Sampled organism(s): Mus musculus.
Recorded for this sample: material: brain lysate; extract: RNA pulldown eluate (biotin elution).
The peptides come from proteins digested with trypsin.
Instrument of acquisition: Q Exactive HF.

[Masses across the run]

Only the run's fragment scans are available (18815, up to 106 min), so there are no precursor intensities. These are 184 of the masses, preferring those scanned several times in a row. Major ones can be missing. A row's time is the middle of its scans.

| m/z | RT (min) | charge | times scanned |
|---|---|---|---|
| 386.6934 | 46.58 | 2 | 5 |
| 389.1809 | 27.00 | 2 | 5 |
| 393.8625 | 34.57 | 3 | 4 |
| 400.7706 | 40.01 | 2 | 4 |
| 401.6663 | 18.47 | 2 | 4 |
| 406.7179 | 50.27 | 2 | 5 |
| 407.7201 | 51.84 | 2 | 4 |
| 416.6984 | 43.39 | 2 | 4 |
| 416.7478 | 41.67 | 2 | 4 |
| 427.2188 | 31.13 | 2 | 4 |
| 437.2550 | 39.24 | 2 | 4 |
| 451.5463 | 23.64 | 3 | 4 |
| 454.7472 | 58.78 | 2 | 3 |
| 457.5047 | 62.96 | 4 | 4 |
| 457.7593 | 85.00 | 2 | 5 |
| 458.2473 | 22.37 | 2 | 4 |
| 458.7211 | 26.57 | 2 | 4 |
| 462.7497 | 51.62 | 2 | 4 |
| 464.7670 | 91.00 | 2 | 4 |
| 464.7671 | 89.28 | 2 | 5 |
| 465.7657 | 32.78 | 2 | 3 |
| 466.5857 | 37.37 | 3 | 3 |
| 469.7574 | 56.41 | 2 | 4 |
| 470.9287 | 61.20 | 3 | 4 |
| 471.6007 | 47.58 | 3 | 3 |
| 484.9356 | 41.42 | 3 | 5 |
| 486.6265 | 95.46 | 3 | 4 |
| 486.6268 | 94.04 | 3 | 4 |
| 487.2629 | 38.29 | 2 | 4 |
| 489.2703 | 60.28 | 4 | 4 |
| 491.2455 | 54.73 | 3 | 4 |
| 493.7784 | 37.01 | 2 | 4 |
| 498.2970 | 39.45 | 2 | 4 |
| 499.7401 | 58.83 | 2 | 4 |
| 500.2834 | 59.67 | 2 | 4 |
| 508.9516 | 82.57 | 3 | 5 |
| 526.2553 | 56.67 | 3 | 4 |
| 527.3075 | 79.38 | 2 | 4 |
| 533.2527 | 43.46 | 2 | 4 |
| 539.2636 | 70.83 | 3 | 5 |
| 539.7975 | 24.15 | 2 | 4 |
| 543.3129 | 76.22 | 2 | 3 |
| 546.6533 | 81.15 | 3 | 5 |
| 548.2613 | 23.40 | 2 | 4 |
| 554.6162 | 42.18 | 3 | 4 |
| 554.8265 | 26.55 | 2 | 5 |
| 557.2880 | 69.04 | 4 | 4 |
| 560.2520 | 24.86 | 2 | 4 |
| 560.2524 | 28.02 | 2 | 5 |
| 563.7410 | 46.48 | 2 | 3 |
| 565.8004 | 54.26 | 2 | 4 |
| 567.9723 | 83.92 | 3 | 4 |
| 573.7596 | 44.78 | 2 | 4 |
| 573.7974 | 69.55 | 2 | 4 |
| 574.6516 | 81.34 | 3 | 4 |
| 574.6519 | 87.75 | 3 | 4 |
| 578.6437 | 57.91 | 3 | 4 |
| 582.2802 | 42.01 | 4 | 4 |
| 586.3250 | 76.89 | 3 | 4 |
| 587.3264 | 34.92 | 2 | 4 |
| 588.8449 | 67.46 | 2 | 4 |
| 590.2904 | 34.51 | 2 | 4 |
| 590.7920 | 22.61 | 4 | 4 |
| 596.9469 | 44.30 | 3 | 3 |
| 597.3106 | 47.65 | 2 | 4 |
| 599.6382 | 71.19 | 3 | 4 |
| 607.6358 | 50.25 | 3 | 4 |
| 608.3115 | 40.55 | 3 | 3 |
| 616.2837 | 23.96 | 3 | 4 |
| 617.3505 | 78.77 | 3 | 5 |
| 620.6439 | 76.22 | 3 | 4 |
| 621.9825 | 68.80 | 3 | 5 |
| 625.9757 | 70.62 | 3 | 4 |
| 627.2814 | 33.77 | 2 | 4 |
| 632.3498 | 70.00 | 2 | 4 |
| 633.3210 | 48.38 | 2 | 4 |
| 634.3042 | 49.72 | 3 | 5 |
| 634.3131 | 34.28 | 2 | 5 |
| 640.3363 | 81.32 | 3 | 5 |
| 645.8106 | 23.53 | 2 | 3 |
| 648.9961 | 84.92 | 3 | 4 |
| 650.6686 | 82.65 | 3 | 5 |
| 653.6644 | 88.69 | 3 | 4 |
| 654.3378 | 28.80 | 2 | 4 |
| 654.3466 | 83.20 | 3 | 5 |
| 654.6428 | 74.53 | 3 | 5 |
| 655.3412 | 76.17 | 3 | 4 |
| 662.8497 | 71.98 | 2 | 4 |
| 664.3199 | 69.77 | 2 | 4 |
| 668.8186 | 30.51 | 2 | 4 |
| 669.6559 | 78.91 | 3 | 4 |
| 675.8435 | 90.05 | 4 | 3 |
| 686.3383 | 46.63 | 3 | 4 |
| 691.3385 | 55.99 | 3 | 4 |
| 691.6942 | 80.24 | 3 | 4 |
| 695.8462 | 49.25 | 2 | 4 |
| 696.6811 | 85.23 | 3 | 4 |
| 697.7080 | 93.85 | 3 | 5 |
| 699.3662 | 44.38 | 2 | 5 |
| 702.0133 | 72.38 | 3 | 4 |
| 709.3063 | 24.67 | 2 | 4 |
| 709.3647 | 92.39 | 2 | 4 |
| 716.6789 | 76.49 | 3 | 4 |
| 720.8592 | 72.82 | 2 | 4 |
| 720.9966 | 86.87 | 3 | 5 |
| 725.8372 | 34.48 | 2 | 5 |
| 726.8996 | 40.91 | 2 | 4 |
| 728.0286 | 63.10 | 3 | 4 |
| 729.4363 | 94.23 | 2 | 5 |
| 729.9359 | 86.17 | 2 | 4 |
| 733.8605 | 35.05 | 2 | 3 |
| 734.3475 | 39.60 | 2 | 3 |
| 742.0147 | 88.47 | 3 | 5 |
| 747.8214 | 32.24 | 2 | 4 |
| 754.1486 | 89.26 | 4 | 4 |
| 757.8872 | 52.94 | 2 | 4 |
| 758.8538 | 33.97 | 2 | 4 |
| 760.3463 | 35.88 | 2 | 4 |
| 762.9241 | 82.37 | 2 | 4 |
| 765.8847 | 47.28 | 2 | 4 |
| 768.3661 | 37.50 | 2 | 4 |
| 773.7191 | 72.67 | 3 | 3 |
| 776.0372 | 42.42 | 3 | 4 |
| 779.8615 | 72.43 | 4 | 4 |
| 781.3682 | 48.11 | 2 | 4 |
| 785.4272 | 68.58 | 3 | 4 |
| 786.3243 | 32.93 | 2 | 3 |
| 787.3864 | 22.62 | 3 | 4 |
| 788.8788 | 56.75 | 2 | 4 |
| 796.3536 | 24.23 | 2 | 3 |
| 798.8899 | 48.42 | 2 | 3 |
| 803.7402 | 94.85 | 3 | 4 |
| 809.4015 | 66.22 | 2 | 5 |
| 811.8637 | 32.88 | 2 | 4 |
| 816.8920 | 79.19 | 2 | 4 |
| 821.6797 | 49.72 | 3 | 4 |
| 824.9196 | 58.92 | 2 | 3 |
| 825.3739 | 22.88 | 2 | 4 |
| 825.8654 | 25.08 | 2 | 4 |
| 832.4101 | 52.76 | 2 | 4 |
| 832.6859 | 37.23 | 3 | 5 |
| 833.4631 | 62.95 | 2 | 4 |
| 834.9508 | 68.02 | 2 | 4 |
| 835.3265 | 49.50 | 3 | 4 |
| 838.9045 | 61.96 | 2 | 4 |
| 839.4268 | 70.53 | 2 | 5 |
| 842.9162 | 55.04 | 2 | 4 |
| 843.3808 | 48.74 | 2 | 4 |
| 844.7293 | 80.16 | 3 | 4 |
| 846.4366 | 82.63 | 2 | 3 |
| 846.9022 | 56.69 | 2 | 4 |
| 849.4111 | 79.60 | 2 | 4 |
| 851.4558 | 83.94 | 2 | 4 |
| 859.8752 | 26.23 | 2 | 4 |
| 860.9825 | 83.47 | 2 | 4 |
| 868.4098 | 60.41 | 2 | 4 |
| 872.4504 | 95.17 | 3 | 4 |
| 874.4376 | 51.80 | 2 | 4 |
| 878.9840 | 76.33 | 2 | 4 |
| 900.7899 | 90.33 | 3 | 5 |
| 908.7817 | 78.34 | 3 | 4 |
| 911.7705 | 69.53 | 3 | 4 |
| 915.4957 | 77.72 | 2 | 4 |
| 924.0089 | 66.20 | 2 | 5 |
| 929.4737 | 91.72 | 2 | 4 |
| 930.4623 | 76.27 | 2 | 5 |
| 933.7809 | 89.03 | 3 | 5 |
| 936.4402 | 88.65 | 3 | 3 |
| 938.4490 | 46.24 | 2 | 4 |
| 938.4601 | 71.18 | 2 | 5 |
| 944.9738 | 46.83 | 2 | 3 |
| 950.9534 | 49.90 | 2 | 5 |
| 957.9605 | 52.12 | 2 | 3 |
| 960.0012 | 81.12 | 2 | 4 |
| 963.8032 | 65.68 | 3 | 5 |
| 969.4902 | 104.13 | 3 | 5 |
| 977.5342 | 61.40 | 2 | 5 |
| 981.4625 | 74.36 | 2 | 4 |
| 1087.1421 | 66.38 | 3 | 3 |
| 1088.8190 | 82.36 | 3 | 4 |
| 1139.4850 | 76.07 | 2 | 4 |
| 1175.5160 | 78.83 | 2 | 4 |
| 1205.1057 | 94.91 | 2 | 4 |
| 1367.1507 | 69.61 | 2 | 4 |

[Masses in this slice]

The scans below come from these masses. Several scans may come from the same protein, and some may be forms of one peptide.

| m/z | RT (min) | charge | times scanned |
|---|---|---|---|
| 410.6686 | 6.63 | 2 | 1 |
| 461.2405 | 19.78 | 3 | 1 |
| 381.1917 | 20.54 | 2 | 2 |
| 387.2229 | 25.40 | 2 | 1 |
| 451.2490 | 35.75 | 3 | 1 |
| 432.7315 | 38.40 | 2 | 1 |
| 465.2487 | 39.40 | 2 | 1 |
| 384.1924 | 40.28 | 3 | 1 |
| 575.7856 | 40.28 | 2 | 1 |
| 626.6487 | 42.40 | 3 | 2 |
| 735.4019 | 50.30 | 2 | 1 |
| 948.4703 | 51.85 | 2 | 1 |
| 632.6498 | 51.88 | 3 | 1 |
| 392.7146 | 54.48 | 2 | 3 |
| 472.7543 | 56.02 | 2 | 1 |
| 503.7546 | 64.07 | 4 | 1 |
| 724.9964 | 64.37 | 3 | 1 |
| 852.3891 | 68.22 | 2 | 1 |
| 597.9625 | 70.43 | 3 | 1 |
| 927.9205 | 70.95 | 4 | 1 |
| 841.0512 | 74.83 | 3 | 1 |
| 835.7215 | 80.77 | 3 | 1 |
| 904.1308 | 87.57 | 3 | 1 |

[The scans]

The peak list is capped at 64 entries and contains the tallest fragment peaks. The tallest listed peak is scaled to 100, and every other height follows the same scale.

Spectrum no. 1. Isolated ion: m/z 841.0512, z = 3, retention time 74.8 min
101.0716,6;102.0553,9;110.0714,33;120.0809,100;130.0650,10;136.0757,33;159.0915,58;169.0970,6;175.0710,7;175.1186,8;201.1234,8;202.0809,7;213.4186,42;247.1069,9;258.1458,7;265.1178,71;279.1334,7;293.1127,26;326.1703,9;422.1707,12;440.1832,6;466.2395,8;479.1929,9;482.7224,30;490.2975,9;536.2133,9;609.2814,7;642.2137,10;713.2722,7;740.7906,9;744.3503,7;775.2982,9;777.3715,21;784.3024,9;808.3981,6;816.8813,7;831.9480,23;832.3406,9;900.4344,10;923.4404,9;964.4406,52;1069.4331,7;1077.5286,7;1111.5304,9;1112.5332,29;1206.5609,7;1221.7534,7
Peptide call: EYFGGFGEVESIELPM[Oxidation]DN[Deamidated]KTNK
Conf.: more likely than not
Next best: EYFGGFGEVESIELPM[Oxidation]DNKTN[Deamidated]K, less likely
Positional isomers that this scan does not fully resolve.
From: Heterogeneous nuclear ribonucleoprotein D0 (Hnrnpd, Q60668)
Interpreted peaks, taking the likeliest candidate: 490.2975 [y4], 964.4406 [y8], 482.7224 [y8 2+], 1077.5286 [y9], 1206.5609 [y10], 293.1127 [b2], 440.1832 [b3], 900.4344 [y8-CH4SO], 422.1707 [b3-H2O], 479.1929 [b4-H2O], 536.2133 [b5-H2O], 102.0553 [a1], 265.1178 [a2], 201.1234 [internal SI], 120.0809 [immonium F], 136.0757 [immonium Y]

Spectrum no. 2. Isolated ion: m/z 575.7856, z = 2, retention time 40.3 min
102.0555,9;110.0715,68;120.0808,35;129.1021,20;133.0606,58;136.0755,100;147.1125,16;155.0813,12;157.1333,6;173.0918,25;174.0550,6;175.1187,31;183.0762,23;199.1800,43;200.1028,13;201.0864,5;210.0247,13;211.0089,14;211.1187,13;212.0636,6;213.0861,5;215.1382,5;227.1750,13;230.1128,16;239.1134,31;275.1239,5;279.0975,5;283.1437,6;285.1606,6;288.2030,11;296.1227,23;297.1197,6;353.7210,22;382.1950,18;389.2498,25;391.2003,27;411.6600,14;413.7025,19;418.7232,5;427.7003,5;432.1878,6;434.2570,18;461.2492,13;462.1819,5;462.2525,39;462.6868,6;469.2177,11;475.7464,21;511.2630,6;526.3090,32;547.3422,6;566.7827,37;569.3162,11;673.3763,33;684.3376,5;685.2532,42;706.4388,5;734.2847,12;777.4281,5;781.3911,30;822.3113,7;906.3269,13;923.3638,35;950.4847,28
Peptide call: EAGGYFHTLR
Conf.: almost certain
From: Phosphatidylinositide phosphatase SAC2 (Inpp5f, Q8CDA1)
Interpreted peaks: 175.1187 [y1], 288.2030 [y2], 389.2498 [y3], 526.3090 [y4], 673.3763 [y5], 418.7232 [y6 2+], 950.4847 [y8], 475.7464 [y8 2+], 511.2630 [y9 2+], 201.0864 [b2], 432.1878 [b8 2+], 183.0762 [b2-H2O], 297.1197 [b4-H2O], 102.0555 [a1], 173.0918 [a2], 230.1128 [a3], 566.7827 [parent-H2O 2+], 211.1187 [internal HT-CO], 215.1382 [internal TL], 239.1134 [internal HT], 110.0715 [immonium H], 120.0808 [immonium F], 136.0755 [immonium Y]

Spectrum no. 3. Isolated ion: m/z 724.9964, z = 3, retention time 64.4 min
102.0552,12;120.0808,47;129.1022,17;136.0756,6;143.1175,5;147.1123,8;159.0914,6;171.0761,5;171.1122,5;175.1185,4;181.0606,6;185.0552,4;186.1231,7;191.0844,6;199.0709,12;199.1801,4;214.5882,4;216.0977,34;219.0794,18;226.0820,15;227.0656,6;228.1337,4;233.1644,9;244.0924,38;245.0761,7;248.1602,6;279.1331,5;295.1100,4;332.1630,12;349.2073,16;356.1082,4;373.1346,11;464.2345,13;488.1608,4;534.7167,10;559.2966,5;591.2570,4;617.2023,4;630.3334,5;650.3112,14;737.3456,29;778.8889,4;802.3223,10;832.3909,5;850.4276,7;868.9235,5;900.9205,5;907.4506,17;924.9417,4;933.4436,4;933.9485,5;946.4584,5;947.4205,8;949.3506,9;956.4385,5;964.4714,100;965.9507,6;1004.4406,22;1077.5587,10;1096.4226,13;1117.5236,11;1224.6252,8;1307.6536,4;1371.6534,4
Peptide call: NEEDEGKM[Oxidation]FIGGLSWDTTK
Conf.: almost certain
From: a variant or close relative of Heterogeneous nuclear ribonucleoprotein D0 (Hnrnpd, Q60668)
Interpreted peaks: 147.1123 [y1], 248.1602 [y2], 349.2073 [y3], 464.2345 [y4], 650.3112 [y5], 737.3456 [y6], 850.4276 [y7], 907.4506 [y8], 964.4714 [y9], 1077.5587 [y10], 1224.6252 [y11], 1371.6534 [y12], 778.8889 [y14 2+], 900.9205 [y16 2+], 244.0924 [b2], 373.1346 [b3], 488.1608 [b4], 617.2023 [b5], 802.3223 [b7], 949.3506 [b8], 1096.4226 [b9], 129.1022 [y1-H2O], 946.4584 [y9-H2O], 1307.6536 [y12-CH4SO], 868.9235 [y16-CH4SO 2+], 956.4385 [y17-H2O 2+], 226.0820 [b2-H2O], 227.0656 [b2-NH3], 356.1082 [b3-NH3], 216.0977 [a2], 143.1175 [internal IG-CO], 171.1122 [internal IG], 186.1231 [internal GK], 228.1337 [internal IGG], 245.0761 [internal ED], 295.1100 [internal M[Oxidation]F], 102.0552 [immonium E], 120.0808 [immonium F], 159.0914 [immonium W]

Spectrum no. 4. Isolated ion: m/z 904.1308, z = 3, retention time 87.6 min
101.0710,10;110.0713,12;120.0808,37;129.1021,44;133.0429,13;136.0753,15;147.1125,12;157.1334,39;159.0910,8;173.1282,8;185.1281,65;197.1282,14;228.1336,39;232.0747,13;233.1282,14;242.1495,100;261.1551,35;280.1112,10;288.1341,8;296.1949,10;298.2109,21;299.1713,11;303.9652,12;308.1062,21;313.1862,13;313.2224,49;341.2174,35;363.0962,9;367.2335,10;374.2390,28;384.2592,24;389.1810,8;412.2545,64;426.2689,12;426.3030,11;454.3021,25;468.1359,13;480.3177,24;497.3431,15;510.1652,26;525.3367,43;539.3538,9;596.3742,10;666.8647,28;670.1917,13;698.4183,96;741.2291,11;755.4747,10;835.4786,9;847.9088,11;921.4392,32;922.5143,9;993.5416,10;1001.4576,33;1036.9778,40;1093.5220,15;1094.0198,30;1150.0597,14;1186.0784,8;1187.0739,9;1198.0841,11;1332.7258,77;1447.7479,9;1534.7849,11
Peptide call: ALGVALLAC[Carbamidomethyl]FC[Carbamidomethyl]SDPELASHPQVLNK
Conf.: almost certain
From: Neurochondrin (Ncdn, Q9Z0E0)
Interpreted peaks: 147.1125 [y1], 261.1551 [y2], 374.2390 [y3], 698.4183 [y6], 835.4786 [y7], 922.5143 [y8], 993.5416 [y9], 1332.7258 [y12], 666.8647 [y12 2+], 1447.7479 [y13], 1534.7849 [y14], 847.9088 [y15 2+], 921.4392 [y16 2+], 1001.4576 [y17 2+], 1036.9778 [y18 2+], 1093.5220 [y19 2+], 1150.0597 [y20 2+], 185.1281 [b2], 242.1495 [b3], 341.2174 [b4], 412.2545 [b5], 525.3367 [b6], 129.1021 [y1-H2O], 157.1334 [a2], 313.2224 [a4], 384.2592 [a5], 497.3431 [a6], 228.1336 [internal QV], 232.0747 [internal AC[Carbamidomethyl]], 280.1112 [internal C[Carbamidomethyl]F-CO], 298.2109 [internal ALL], 308.1062 [internal C[Carbamidomethyl]F], 363.0962 [internal C[Carbamidomethyl]SD], 468.1359 [internal C[Carbamidomethyl]FC[Carbamidomethyl]], 510.1652 [internal FC[Carbamidomethyl]SD], 101.0710 [immonium Q], 110.0713 [immonium H], 120.0808 [immonium F], 133.0429 [immonium C(cam)], 1094.0198 [y19 2+ iso1]

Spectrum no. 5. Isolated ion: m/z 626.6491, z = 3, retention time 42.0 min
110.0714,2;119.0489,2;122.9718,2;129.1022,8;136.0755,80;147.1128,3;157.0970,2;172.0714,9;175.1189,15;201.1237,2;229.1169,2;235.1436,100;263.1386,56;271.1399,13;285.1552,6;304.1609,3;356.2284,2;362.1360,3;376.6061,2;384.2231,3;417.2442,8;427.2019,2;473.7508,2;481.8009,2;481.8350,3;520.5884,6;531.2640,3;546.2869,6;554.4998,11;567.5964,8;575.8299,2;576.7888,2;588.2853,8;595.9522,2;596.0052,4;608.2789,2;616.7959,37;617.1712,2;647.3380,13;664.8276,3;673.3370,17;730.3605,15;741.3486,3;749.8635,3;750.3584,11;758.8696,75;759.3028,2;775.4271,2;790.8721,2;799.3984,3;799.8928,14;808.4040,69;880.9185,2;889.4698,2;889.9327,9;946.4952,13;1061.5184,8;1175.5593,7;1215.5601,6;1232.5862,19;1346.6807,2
Peptide call: none found

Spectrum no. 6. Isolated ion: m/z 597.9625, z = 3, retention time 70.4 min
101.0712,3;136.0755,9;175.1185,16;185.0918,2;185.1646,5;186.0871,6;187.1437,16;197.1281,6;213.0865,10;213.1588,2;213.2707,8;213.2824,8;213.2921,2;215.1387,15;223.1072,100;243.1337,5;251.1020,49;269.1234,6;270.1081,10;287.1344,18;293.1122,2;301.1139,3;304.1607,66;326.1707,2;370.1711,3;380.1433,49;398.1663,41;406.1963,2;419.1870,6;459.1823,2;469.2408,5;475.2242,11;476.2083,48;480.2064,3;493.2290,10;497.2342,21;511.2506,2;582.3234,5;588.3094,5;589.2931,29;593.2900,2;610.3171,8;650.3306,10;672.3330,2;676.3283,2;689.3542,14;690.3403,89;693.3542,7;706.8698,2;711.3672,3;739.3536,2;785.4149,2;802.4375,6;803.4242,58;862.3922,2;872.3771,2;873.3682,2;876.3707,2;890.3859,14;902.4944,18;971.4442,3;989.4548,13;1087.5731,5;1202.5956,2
Peptide call: no confident match

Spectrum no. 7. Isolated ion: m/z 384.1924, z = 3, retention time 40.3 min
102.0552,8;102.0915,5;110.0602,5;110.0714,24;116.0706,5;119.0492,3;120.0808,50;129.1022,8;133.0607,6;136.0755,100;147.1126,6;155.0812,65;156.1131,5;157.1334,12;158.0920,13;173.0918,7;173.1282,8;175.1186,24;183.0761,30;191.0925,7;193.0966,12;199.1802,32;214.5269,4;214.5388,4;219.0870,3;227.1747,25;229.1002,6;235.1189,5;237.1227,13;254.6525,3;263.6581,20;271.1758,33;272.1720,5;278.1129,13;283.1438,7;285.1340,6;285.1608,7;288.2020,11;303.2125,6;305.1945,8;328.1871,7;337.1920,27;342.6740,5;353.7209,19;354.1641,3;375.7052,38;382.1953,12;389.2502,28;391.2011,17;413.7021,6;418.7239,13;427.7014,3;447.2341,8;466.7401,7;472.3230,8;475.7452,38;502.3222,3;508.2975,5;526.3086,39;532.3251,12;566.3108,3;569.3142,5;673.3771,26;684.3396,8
Same neutral mass as scan 2, in a different charge state and at about the same time. The peaks in common include that scan's y1, y2, y3, y4, y5, y6 2+ and y8 2+.
Peptide call: EAGGYFHTLR
Conf.: almost certain
From: Phosphatidylinositide phosphatase SAC2 (Inpp5f, Q8CDA1)
Interpreted peaks: 175.1186 [y1], 288.2020 [y2], 389.2502 [y3], 526.3086 [y4], 263.6581 [y4 2+], 673.3771 [y5], 337.1920 [y5 2+], 418.7239 [y6 2+], 447.2341 [y7 2+], 475.7452 [y8 2+], 158.0920 [y1-NH3], 271.1758 [y2-NH3], 508.2975 [y4-H2O], 254.6525 [y4-H2O 2+], 328.1871 [y5-H2O 2+], 466.7401 [y8-H2O 2+], 183.0761 [b2-H2O], 102.0552 [a1], 173.0918 [a2], 278.1129 [internal GGY], 285.1340 [internal FH], 110.0714 [immonium H], 120.0808 [immonium F], 136.0755 [immonium Y]

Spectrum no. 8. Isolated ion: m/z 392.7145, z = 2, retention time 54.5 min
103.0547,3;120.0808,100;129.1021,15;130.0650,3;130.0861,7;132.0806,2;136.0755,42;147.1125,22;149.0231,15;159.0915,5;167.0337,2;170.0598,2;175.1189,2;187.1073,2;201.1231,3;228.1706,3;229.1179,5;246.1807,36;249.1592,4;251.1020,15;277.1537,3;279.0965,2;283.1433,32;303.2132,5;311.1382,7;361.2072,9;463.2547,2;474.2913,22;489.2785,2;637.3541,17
Peptide call: none found

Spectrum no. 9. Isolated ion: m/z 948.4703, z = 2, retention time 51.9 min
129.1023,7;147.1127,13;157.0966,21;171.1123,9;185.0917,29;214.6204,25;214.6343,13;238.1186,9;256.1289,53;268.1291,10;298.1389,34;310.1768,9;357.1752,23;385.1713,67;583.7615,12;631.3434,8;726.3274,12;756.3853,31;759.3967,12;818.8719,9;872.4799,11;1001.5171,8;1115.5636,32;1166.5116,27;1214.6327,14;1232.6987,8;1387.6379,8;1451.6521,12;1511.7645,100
Peptide call: SPAEPEAVNEIQQNELK
Conf.: almost certain
From: Phosphatidylinositide phosphatase SAC2 (Inpp5f, Q8CDA1)
Interpreted peaks: 147.1127 [y1], 631.3434 [y5], 759.3967 [y6], 872.4799 [y7], 1001.5171 [y8], 1115.5636 [y9], 1214.6327 [y10], 1511.7645 [y13], 756.3853 [y13 2+], 185.0917 [b2], 256.1289 [b3], 385.1713 [b4], 129.1023 [y1-H2O], 238.1186 [b3-H2O], 157.0966 [a2], 357.1752 [a4], 171.1123 [internal AV], 298.1389 [internal PAE]

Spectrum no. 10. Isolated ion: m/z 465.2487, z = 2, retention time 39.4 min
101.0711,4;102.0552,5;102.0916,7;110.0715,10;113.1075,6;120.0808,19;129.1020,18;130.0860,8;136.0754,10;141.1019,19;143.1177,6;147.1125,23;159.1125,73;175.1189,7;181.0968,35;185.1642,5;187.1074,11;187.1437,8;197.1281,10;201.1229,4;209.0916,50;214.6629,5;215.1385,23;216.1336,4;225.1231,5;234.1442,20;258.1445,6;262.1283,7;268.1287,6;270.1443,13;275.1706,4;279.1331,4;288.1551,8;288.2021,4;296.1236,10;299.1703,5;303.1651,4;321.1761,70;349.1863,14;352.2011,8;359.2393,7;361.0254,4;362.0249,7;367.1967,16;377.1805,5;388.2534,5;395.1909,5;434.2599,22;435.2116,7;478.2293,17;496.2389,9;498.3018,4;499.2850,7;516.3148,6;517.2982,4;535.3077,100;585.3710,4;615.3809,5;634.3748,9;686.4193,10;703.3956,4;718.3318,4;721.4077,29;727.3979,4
Peptide call: [Gln->pyro-Glu]-QPSVTISSK
Conf.: almost certain
From: Neurofilament medium polypeptide (Nefm, P08553)
Interpreted peaks: 147.1125 [y1], 234.1442 [y2], 321.1761 [y3], 434.2599 [y4], 535.3077 [y5], 634.3748 [y6], 721.4077 [y7], 209.0916 [b2], 296.1236 [b3], 395.1909 [b4], 496.2389 [b5], 129.1020 [y1-H2O], 130.0860 [y1-NH3], 216.1336 [y2-H2O], 303.1651 [y3-H2O], 517.2982 [y5-H2O], 703.3956 [y7-H2O], 352.2011 [y7-H2O 2+], 377.1805 [b4-H2O], 478.2293 [b5-H2O], 181.0968 [a2], 268.1287 [a3], 367.1967 [a4], 159.1125 [internal SV-CO], 187.1074 [internal SV], 187.1437 [internal TI-CO], 197.1281 [internal TI-H2O], 201.1229 [internal VT], 215.1385 [internal TI], 270.1443 [internal SVT-H2O], 288.1551 [internal SVT], 101.0711 [immonium Q]

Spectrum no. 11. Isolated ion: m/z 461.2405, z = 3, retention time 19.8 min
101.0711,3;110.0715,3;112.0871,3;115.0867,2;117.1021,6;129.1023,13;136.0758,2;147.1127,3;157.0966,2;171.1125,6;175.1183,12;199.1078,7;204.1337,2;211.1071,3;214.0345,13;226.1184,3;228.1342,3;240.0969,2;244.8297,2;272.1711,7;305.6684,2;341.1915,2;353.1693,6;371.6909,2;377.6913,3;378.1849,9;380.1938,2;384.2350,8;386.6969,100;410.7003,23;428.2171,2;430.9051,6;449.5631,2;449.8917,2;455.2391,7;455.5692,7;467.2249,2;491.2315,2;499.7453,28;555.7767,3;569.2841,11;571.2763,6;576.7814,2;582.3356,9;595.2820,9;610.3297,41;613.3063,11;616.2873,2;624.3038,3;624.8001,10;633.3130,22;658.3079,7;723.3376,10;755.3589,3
Peptide call: VQRPEPSC[Carbamidomethyl]RPR
Conf.: almost certain
From: Microtubule-associated protein 6 (Map6, Q7TSJ2)
Interpreted peaks: 175.1183 [y1], 272.1711 [y2], 386.6969 [y6 2+], 499.7453 [y8 2+], 428.2171 [y10 3+], 228.1342 [b2], 384.2350 [b3], 610.3297 [b5], 305.6684 [b5 2+], 555.7767 [b9 2+], 571.2763 [y4-NH3], 658.3079 [y5-NH3], 755.3589 [y6-NH3], 377.6913 [y6-H2O 2+], 378.1849 [y6-NH3 2+], 491.2315 [y8-NH3 2+], 569.2841 [y9-NH3 2+], 633.3130 [y10-NH3 2+], 211.1071 [b2-NH3], 582.3356 [a5], 455.2391 [parent-H2O 3+], 455.5692 [parent-NH3 3+], 101.0711 [immonium Q], 112.0871 [immonium R-NH3]

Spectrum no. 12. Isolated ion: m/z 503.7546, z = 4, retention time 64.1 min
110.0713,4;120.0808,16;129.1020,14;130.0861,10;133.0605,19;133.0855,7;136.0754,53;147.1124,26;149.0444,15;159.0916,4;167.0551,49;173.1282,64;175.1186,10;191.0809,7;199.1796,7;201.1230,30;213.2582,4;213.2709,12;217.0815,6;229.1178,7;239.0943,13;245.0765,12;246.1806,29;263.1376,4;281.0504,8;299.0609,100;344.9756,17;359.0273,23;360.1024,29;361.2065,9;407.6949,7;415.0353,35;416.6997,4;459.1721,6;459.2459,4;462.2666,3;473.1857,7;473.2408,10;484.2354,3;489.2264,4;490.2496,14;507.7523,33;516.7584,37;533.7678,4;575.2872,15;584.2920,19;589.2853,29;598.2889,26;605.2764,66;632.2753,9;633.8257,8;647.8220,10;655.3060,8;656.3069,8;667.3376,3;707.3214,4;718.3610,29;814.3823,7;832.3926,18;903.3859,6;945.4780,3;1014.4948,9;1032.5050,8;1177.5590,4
Peptide call: SLLDEHHISYVIDEDVK
Conf.: almost certain
From: Cytospin-A (Specc1l, Q2KN98)
Interpreted peaks: 147.1124 [y1], 246.1806 [y2], 361.2065 [y3], 490.2496 [y4], 605.2764 [y5], 718.3610 [y6], 201.1230 [b2], 832.3926 [b7], 416.6997 [b7 2+], 945.4780 [b8], 473.2408 [b8 2+], 1032.5050 [b9], 516.7584 [b9 2+], 598.2889 [b10 2+], 647.8220 [b11 2+], 129.1020 [y1-H2O], 130.0861 [y1-NH3], 814.3823 [b7-H2O], 407.6949 [b7-H2O 2+], 1014.4948 [b9-H2O], 507.7523 [b9-H2O 2+], 1177.5590 [b10-H2O], 589.2853 [b10-H2O 2+], 173.1282 [a2], 217.0815 [internal DE-CO], 229.1178 [internal LD], 245.0765 [internal DE], 263.1376 [internal YV], 360.1024 [internal DED], 459.1721 [internal DEDV], 473.1857 [internal IDED], 110.0713 [immonium H], 136.0754 [immonium Y]

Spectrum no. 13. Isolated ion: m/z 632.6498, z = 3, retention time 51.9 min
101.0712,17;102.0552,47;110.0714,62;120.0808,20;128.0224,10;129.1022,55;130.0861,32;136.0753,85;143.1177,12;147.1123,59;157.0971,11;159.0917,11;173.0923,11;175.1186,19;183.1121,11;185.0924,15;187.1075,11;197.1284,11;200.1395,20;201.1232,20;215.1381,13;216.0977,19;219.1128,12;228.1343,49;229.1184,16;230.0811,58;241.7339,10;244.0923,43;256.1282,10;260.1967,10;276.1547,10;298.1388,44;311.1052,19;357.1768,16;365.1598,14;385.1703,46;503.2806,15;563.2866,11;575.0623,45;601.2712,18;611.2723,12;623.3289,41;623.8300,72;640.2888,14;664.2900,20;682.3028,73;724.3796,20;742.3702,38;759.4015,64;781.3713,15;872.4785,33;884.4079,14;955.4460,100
Same neutral mass as scan 9, at another charge and at about the same time. The peaks in common include scan 9's b2, b3, b4, y1, y6 and y7.
Peptide call: SPAEPEAVNEIQQNELK
Conf.: almost certain
From: Phosphatidylinositide phosphatase SAC2 (Inpp5f, Q8CDA1)
Interpreted peaks: 147.1123 [y1], 260.1967 [y2], 503.2806 [y4], 759.4015 [y6], 872.4785 [y7], 185.0924 [b2], 256.1282 [b3], 385.1703 [b4], 611.2723 [b6], 682.3028 [b7], 781.3713 [b8], 129.1022 [y1-H2O], 130.0861 [y1-NH3], 742.3702 [y6-NH3], 664.2900 [b7-H2O], 157.0971 [a2], 228.1343 [a3], 357.1768 [a4], 298.1388 [internal PAE], 640.2888 [internal PEAVNE], 101.0712 [immonium Q], 102.0552 [immonium E]

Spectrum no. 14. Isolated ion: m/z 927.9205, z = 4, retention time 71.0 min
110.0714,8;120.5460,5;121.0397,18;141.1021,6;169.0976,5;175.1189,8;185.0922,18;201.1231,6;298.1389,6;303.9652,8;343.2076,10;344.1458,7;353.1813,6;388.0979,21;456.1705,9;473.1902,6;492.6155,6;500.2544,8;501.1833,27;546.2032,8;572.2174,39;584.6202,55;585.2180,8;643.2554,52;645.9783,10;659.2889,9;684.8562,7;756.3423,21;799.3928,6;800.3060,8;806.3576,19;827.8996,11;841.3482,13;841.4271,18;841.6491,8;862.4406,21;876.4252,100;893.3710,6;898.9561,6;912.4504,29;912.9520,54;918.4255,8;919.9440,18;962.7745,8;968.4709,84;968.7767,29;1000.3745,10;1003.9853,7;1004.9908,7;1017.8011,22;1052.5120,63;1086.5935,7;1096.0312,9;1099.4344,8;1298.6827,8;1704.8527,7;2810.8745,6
Peptide call: DSLDDLFPNEDEQSPAPSPGGGDVAAQHGGYEIPAR
Conf.: highly likely
From: Kinesin light chain 2 (Klc2, O88448)
Interpreted peaks: 175.1189 [y1], 343.2076 [y3], 862.4406 [y8], 500.2544 [y9 2+], 684.8562 [y13 2+], 799.3928 [y16 2+], 827.8996 [y17 2+], 876.4252 [y18 2+], 584.6202 [y18 3+], 919.9440 [y19 2+], 968.4709 [y20 2+], 645.9783 [y20 3+], 1003.9853 [y21 2+], 1052.5120 [y22 2+], 1096.0312 [y23 2+], 546.2032 [b5], 659.2889 [b6], 806.3576 [b7], 298.1389 [b3-H2O], 141.1021 [internal PA-CO], 169.0976 [internal PA], 185.0922 [internal SP], 201.1231 [internal SL], 344.1458 [internal LDD], 353.1813 [internal SPAP], 456.1705 [internal PNED], 585.2180 [internal PNEDE], 110.0714 [immonium H]

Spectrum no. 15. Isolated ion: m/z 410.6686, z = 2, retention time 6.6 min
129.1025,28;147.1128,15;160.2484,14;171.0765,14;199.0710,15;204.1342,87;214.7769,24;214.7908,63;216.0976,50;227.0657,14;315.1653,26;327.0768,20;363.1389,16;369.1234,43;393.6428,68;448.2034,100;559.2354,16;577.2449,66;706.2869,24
Peptide call: NEEDEGK
Conf.: almost certain
From: a variant or close relative of Heterogeneous nuclear ribonucleoprotein D0 (Hnrnpd, Q60668)
Interpreted peaks: 147.1128 [y1], 204.1342 [y2], 448.2034 [y4], 577.2449 [y5], 706.2869 [y6], 129.1025 [y1-H2O], 315.1653 [y3-H2O], 559.2354 [y5-H2O], 227.0657 [b2-NH3], 216.0976 [a2]

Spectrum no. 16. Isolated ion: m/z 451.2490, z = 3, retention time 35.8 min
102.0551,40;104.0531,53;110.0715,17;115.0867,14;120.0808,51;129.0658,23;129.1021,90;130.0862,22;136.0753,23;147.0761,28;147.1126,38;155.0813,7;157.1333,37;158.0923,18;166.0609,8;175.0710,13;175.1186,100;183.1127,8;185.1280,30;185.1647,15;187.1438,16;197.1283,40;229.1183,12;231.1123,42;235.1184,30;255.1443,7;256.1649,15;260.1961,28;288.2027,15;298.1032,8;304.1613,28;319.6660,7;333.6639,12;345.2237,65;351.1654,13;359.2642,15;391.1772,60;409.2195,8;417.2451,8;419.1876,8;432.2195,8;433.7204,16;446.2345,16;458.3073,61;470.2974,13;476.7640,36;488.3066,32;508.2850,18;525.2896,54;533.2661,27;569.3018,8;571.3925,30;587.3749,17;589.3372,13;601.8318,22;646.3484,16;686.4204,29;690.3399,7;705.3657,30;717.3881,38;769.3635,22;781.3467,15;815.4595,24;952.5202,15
Peptide call: SSKPHEDIIGIR
Conf.: almost certain
From: Phosphatidylinositide phosphatase SAC2 (Inpp5f, Q8CDA1)
Interpreted peaks: 175.1186 [y1], 288.2027 [y2], 345.2237 [y3], 458.3073 [y4], 571.3925 [y5], 686.4204 [y6], 815.4595 [y7], 952.5202 [y8], 476.7640 [y8 2+], 525.2896 [y9 2+], 589.3372 [y10 2+], 175.0710 [b2], 333.6639 [b6 2+], 781.3467 [b7], 391.1772 [b7 2+], 158.0923 [y1-NH3], 147.0761 [a2], 102.0551 [immonium E], 110.0715 [immonium H]

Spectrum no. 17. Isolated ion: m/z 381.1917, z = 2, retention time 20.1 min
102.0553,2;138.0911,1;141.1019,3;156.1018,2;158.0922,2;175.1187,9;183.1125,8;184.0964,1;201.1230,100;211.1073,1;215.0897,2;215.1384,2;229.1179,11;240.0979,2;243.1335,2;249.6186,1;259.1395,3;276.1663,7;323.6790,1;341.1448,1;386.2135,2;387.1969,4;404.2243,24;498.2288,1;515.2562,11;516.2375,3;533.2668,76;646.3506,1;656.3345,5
Peptide call: DLETGAR
Conf.: almost certain
From: AT-rich interactive domain-containing protein 1B (Arid1b, E9Q4N7)
Interpreted peaks: 175.1187 [y1], 404.2243 [y4], 533.2668 [y5], 646.3506 [y6], 323.6790 [y6 2+], 229.1179 [b2], 158.0922 [y1-NH3], 386.2135 [y4-H2O], 387.1969 [y4-NH3], 515.2562 [y5-H2O], 211.1073 [b2-H2O], 201.1230 [a2], 215.1384 [internal LE-CO], 243.1335 [internal LE], 102.0553 [immonium E]

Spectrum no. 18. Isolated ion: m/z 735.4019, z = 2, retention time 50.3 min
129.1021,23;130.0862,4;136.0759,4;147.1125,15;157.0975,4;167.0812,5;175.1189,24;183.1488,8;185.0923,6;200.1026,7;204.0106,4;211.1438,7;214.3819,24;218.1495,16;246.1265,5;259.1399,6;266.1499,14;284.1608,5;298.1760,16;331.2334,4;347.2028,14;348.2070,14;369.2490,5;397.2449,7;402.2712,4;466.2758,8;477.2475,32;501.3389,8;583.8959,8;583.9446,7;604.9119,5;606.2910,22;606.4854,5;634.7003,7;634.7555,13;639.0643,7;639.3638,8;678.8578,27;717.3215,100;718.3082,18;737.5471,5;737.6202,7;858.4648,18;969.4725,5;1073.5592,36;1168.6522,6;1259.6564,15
Peptide call: LPSVSQGANDVALAK
Conf.: almost certain
From: Cytospin-A (Specc1l, Q2KN98)
Interpreted peaks: 147.1125 [y1], 218.1495 [y2], 331.2334 [y3], 402.2712 [y4], 501.3389 [y5], 858.4648 [y9], 1073.5592 [y11], 1259.6564 [y13], 678.8578 [y14 2+], 211.1438 [b2], 298.1760 [b3], 397.2449 [b4], 129.1021 [y1-H2O], 130.0862 [y1-NH3], 183.1488 [a2], 369.2490 [a4], 266.1499 [internal PSV-H2O], 284.1608 [internal PSV]

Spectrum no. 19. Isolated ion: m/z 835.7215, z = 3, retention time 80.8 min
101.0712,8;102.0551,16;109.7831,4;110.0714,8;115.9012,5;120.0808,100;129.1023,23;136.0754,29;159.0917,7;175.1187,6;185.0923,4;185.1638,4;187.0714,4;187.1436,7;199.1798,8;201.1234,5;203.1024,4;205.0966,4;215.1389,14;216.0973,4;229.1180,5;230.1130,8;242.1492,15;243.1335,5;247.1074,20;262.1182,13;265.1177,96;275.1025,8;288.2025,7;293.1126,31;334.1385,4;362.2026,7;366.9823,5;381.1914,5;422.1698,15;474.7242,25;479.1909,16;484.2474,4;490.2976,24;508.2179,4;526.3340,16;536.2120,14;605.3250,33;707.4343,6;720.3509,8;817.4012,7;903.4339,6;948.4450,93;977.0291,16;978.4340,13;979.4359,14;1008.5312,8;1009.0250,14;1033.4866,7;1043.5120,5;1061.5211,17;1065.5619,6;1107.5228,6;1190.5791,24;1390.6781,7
Peptide call: EYFGGFGEVESIELPMDN[Deamidated]KTNK
Conf.: highly likely
From: Heterogeneous nuclear ribonucleoprotein D0 (Hnrnpd, Q60668)
Interpreted peaks: 362.2026 [y3], 490.2976 [y4], 605.3250 [y5], 720.3509 [y6], 948.4450 [y8], 474.7242 [y8 2+], 1061.5211 [y9], 1190.5791 [y10], 1390.6781 [y12], 1033.4866 [y19 2+], 293.1126 [b2], 129.1023 [y1-H2O], 1043.5120 [y9-H2O], 275.1025 [b2-H2O], 422.1698 [b3-H2O], 479.1909 [b4-H2O], 536.2120 [b5-H2O], 102.0551 [a1], 265.1177 [a2], 187.0714 [internal GE], 201.1234 [internal SI], 205.0966 [internal FG], 215.1389 [internal IE-CO], 216.0973 [internal TN], 229.1180 [internal EV], 243.1335 [internal IE], 262.1182 [internal FGG], 334.1385 [internal FGE], 120.0808 [immonium F], 136.0754 [immonium Y]

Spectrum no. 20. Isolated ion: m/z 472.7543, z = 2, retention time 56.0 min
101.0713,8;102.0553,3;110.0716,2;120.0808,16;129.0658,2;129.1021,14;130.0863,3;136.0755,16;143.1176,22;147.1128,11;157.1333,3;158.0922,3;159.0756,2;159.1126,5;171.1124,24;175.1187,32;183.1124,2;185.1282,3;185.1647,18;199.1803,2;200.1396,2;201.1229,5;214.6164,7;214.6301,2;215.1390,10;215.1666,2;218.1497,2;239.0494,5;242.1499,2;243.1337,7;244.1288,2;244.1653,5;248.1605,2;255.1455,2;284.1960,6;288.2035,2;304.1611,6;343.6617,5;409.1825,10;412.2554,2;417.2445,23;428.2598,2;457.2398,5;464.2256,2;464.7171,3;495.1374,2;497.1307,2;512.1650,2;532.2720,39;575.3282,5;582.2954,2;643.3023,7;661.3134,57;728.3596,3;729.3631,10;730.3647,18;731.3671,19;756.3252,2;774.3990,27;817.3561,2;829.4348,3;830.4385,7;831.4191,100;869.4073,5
Peptide call: LGLEDLER
Conf.: almost certain
From: Phosphatidylinositide phosphatase SAC2 (Inpp5f, Q8CDA1)
Interpreted peaks: 175.1187 [y1], 304.1611 [y2], 417.2445 [y3], 532.2720 [y4], 661.3134 [y5], 774.3990 [y6], 831.4191 [y7], 171.1124 [b2], 284.1960 [b3], 158.0922 [y1-NH3], 643.3023 [y5-H2O], 143.1176 [a2], 215.1390 [internal LE-CO], 243.1337 [internal LE], 102.0553 [immonium E]

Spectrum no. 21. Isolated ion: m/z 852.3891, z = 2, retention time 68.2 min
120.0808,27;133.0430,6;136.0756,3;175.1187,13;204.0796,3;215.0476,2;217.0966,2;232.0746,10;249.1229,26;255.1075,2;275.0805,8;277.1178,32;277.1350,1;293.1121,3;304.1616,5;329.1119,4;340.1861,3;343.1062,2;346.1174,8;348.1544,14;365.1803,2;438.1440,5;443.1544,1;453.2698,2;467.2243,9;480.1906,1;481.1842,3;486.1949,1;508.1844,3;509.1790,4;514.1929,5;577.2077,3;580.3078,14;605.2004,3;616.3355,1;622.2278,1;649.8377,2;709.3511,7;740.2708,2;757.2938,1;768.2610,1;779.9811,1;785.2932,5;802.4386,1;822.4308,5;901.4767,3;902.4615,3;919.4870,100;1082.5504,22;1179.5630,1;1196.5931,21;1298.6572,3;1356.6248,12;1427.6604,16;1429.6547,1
Peptide call: FEAC[Carbamidomethyl]NYPLELYER
Conf.: almost certain
From: Protein kinase C gamma type (Prkcg, P63318)
Interpreted peaks: 175.1187 [y1], 304.1616 [y2], 467.2243 [y3], 580.3078 [y4], 709.3511 [y5], 822.4308 [y6], 919.4870 [y7], 1082.5504 [y8], 1196.5931 [y9], 1356.6248 [y10], 1427.6604 [y11], 277.1178 [b2], 348.1544 [b3], 508.1844 [b4], 622.2278 [b5], 785.2932 [b6], 901.4767 [y7-H2O], 902.4615 [y7-NH3], 1179.5630 [y9-NH3], 605.2004 [b5-NH3], 768.2610 [b6-NH3], 249.1229 [a2], 480.1906 [a4], 757.2938 [a6], 204.0796 [internal AC[Carbamidomethyl]-CO], 232.0746 [internal AC[Carbamidomethyl]], 275.0805 [internal C[Carbamidomethyl]N], 293.1121 [internal YE], 340.1861 [internal PLE], 346.1174 [internal AC[Carbamidomethyl]N], 438.1440 [internal C[Carbamidomethyl]NY], 453.2698 [internal PLEL], 509.1790 [internal AC[Carbamidomethyl]NY], 616.3355 [internal PLELY], 120.0808 [immonium F], 133.0430 [immonium C(cam)], 136.0756 [immonium Y]

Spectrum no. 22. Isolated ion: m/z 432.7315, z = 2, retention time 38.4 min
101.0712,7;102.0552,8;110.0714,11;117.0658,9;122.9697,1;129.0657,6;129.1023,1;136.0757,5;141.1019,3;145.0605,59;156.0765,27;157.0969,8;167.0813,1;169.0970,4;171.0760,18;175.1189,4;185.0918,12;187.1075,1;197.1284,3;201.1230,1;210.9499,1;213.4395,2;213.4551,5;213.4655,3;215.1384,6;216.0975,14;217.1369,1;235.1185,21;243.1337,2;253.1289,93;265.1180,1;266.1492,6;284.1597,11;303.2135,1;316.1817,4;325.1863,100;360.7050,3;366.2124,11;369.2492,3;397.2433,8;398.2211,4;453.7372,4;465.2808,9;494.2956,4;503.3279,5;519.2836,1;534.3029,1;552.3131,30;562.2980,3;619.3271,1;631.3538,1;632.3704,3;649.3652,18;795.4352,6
Peptide call: SGAPSVLPH
Conf.: almost certain
From: Calcium/calmodulin-dependent protein kinase type II subunit alpha (Camk2a, P11798)
Interpreted peaks: 156.0765 [y1], 253.1289 [y2], 366.2124 [y3], 465.2808 [y4], 552.3131 [y5], 649.3652 [y6], 325.1863 [y6 2+], 360.7050 [y7 2+], 145.0605 [b2], 216.0975 [b3], 235.1185 [y2-H2O], 534.3029 [y5-H2O], 631.3538 [y6-H2O], 316.1817 [y6-H2O 2+], 117.0658 [a2], 101.0712 [internal GA-CO], 129.0657 [internal GA], 141.1019 [internal AP-CO], 157.0969 [internal PS-CO], 167.0813 [internal PS-H2O], 169.0970 [internal AP], 185.0918 [internal PS], 187.1075 [internal SV], 266.1492 [internal PSV-H2O], 284.1597 [internal PSV], 397.2433 [internal PSVL], 494.2956 [internal PSVLP], 110.0714 [immonium H]

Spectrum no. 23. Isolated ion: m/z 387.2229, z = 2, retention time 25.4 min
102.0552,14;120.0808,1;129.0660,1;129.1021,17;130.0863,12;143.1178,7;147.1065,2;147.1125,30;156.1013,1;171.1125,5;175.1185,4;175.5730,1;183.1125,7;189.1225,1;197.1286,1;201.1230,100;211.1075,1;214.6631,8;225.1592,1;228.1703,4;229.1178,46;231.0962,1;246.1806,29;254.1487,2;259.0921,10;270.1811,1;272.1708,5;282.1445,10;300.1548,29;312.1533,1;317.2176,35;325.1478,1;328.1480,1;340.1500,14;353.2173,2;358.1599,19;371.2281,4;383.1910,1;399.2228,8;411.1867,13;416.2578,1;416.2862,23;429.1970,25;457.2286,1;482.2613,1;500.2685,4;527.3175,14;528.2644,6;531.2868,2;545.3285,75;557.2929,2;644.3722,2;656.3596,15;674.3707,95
Peptide call: VEEVAVK
Conf.: almost certain
From: Neurofilament medium polypeptide (Nefm, P08553)
Interpreted peaks: 147.1125 [y1], 246.1806 [y2], 317.2176 [y3], 416.2862 [y4], 545.3285 [y5], 674.3707 [y6], 229.1178 [b2], 358.1599 [b3], 457.2286 [b4], 528.2644 [b5], 129.1021 [y1-H2O], 130.0863 [y1-NH3], 228.1703 [y2-H2O], 527.3175 [y5-H2O], 656.3596 [y6-H2O], 211.1075 [b2-H2O], 340.1500 [b3-H2O], 201.1230 [a2], 500.2685 [a5], 143.1178 [internal VA-CO], 171.1125 [internal VA], 231.0962 [internal EE-CO], 259.0921 [internal EE], 270.1811 [internal VAV], 282.1445 [internal EVA-H2O], 300.1548 [internal EVA], 399.2228 [internal EVAV], 429.1970 [internal EEVA], 102.0552 [immonium E]

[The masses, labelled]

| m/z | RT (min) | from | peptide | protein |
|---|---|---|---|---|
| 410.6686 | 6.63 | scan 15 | NEEDEGK | a variant or close relative of Hnrnpd |
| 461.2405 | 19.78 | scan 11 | VQRPEPSC[Carbamidomethyl]RPR | Map6 |
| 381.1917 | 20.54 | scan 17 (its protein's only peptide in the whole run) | DLETGAR | Arid1b (rests on one peptide) |
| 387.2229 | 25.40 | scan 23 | VEEVAVK | Nefm |
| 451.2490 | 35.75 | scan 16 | SSKPHEDIIGIR | Inpp5f |
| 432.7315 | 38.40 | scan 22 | SGAPSVLPH | Camk2a |
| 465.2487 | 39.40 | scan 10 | [Gln->pyro-Glu]-QPSVTISSK | Nefm |
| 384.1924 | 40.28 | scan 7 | EAGGYFHTLR | Inpp5f |
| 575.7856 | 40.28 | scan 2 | EAGGYFHTLR | Inpp5f |
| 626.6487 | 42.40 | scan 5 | not assigned | - |
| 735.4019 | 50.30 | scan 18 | LPSVSQGANDVALAK | Specc1l |
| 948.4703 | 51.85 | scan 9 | SPAEPEAVNEIQQNELK | Inpp5f |
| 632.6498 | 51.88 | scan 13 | SPAEPEAVNEIQQNELK | Inpp5f |
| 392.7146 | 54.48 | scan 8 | not assigned | - |
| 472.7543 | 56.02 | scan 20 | LGLEDLER | Inpp5f |
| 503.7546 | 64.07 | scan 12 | SLLDEHHISYVIDEDVK | Specc1l |
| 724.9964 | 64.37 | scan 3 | NEEDEGKM[Oxidation]FIGGLSWDTTK | a variant or close relative of Hnrnpd |
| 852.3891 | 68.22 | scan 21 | FEAC[Carbamidomethyl]NYPLELYER | Prkcg |
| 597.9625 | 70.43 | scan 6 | not assigned | - |
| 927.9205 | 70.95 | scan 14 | DSLDDLFPNEDEQSPAPSPGGGDVAAQHGGYEIPAR | Klc2 |
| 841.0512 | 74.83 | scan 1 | EYFGGFGEVESIELPM[Oxidation]DN[Deamidated]KTNK (site uncertain) | Hnrnpd |
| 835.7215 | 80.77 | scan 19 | EYFGGFGEVESIELPMDN[Deamidated]KTNK | Hnrnpd |
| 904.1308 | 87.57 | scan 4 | ALGVALLAC[Carbamidomethyl]FC[Carbamidomethyl]SDPELASHPQVLNK | Ncdn |

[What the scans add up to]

- Scans 1, 3, 15 and 19: 3 peptides of Heterogeneous nuclear ribonucleoprotein D0 (Hnrnpd, Q60668) or of its close relatives.
- Scans 2, 7, 9, 13, 16 and 20: 4 peptides of Phosphatidylinositide phosphatase SAC2 (Inpp5f, Q8CDA1). These scans cover residues 667-674, 700-709, 752-763 and 1103-1119 of its 1132 residues.
- Scans 10 and 23: 2 peptides of Neurofilament medium polypeptide (Nefm, P08553). These scans cover residues 426-434 and 586-592 of its 848 residues.
- Scans 12 and 18: 2 peptides of Cytospin-A (Specc1l, Q2KN98). These scans cover residues 138-152 and 469-485 of its 1118 residues.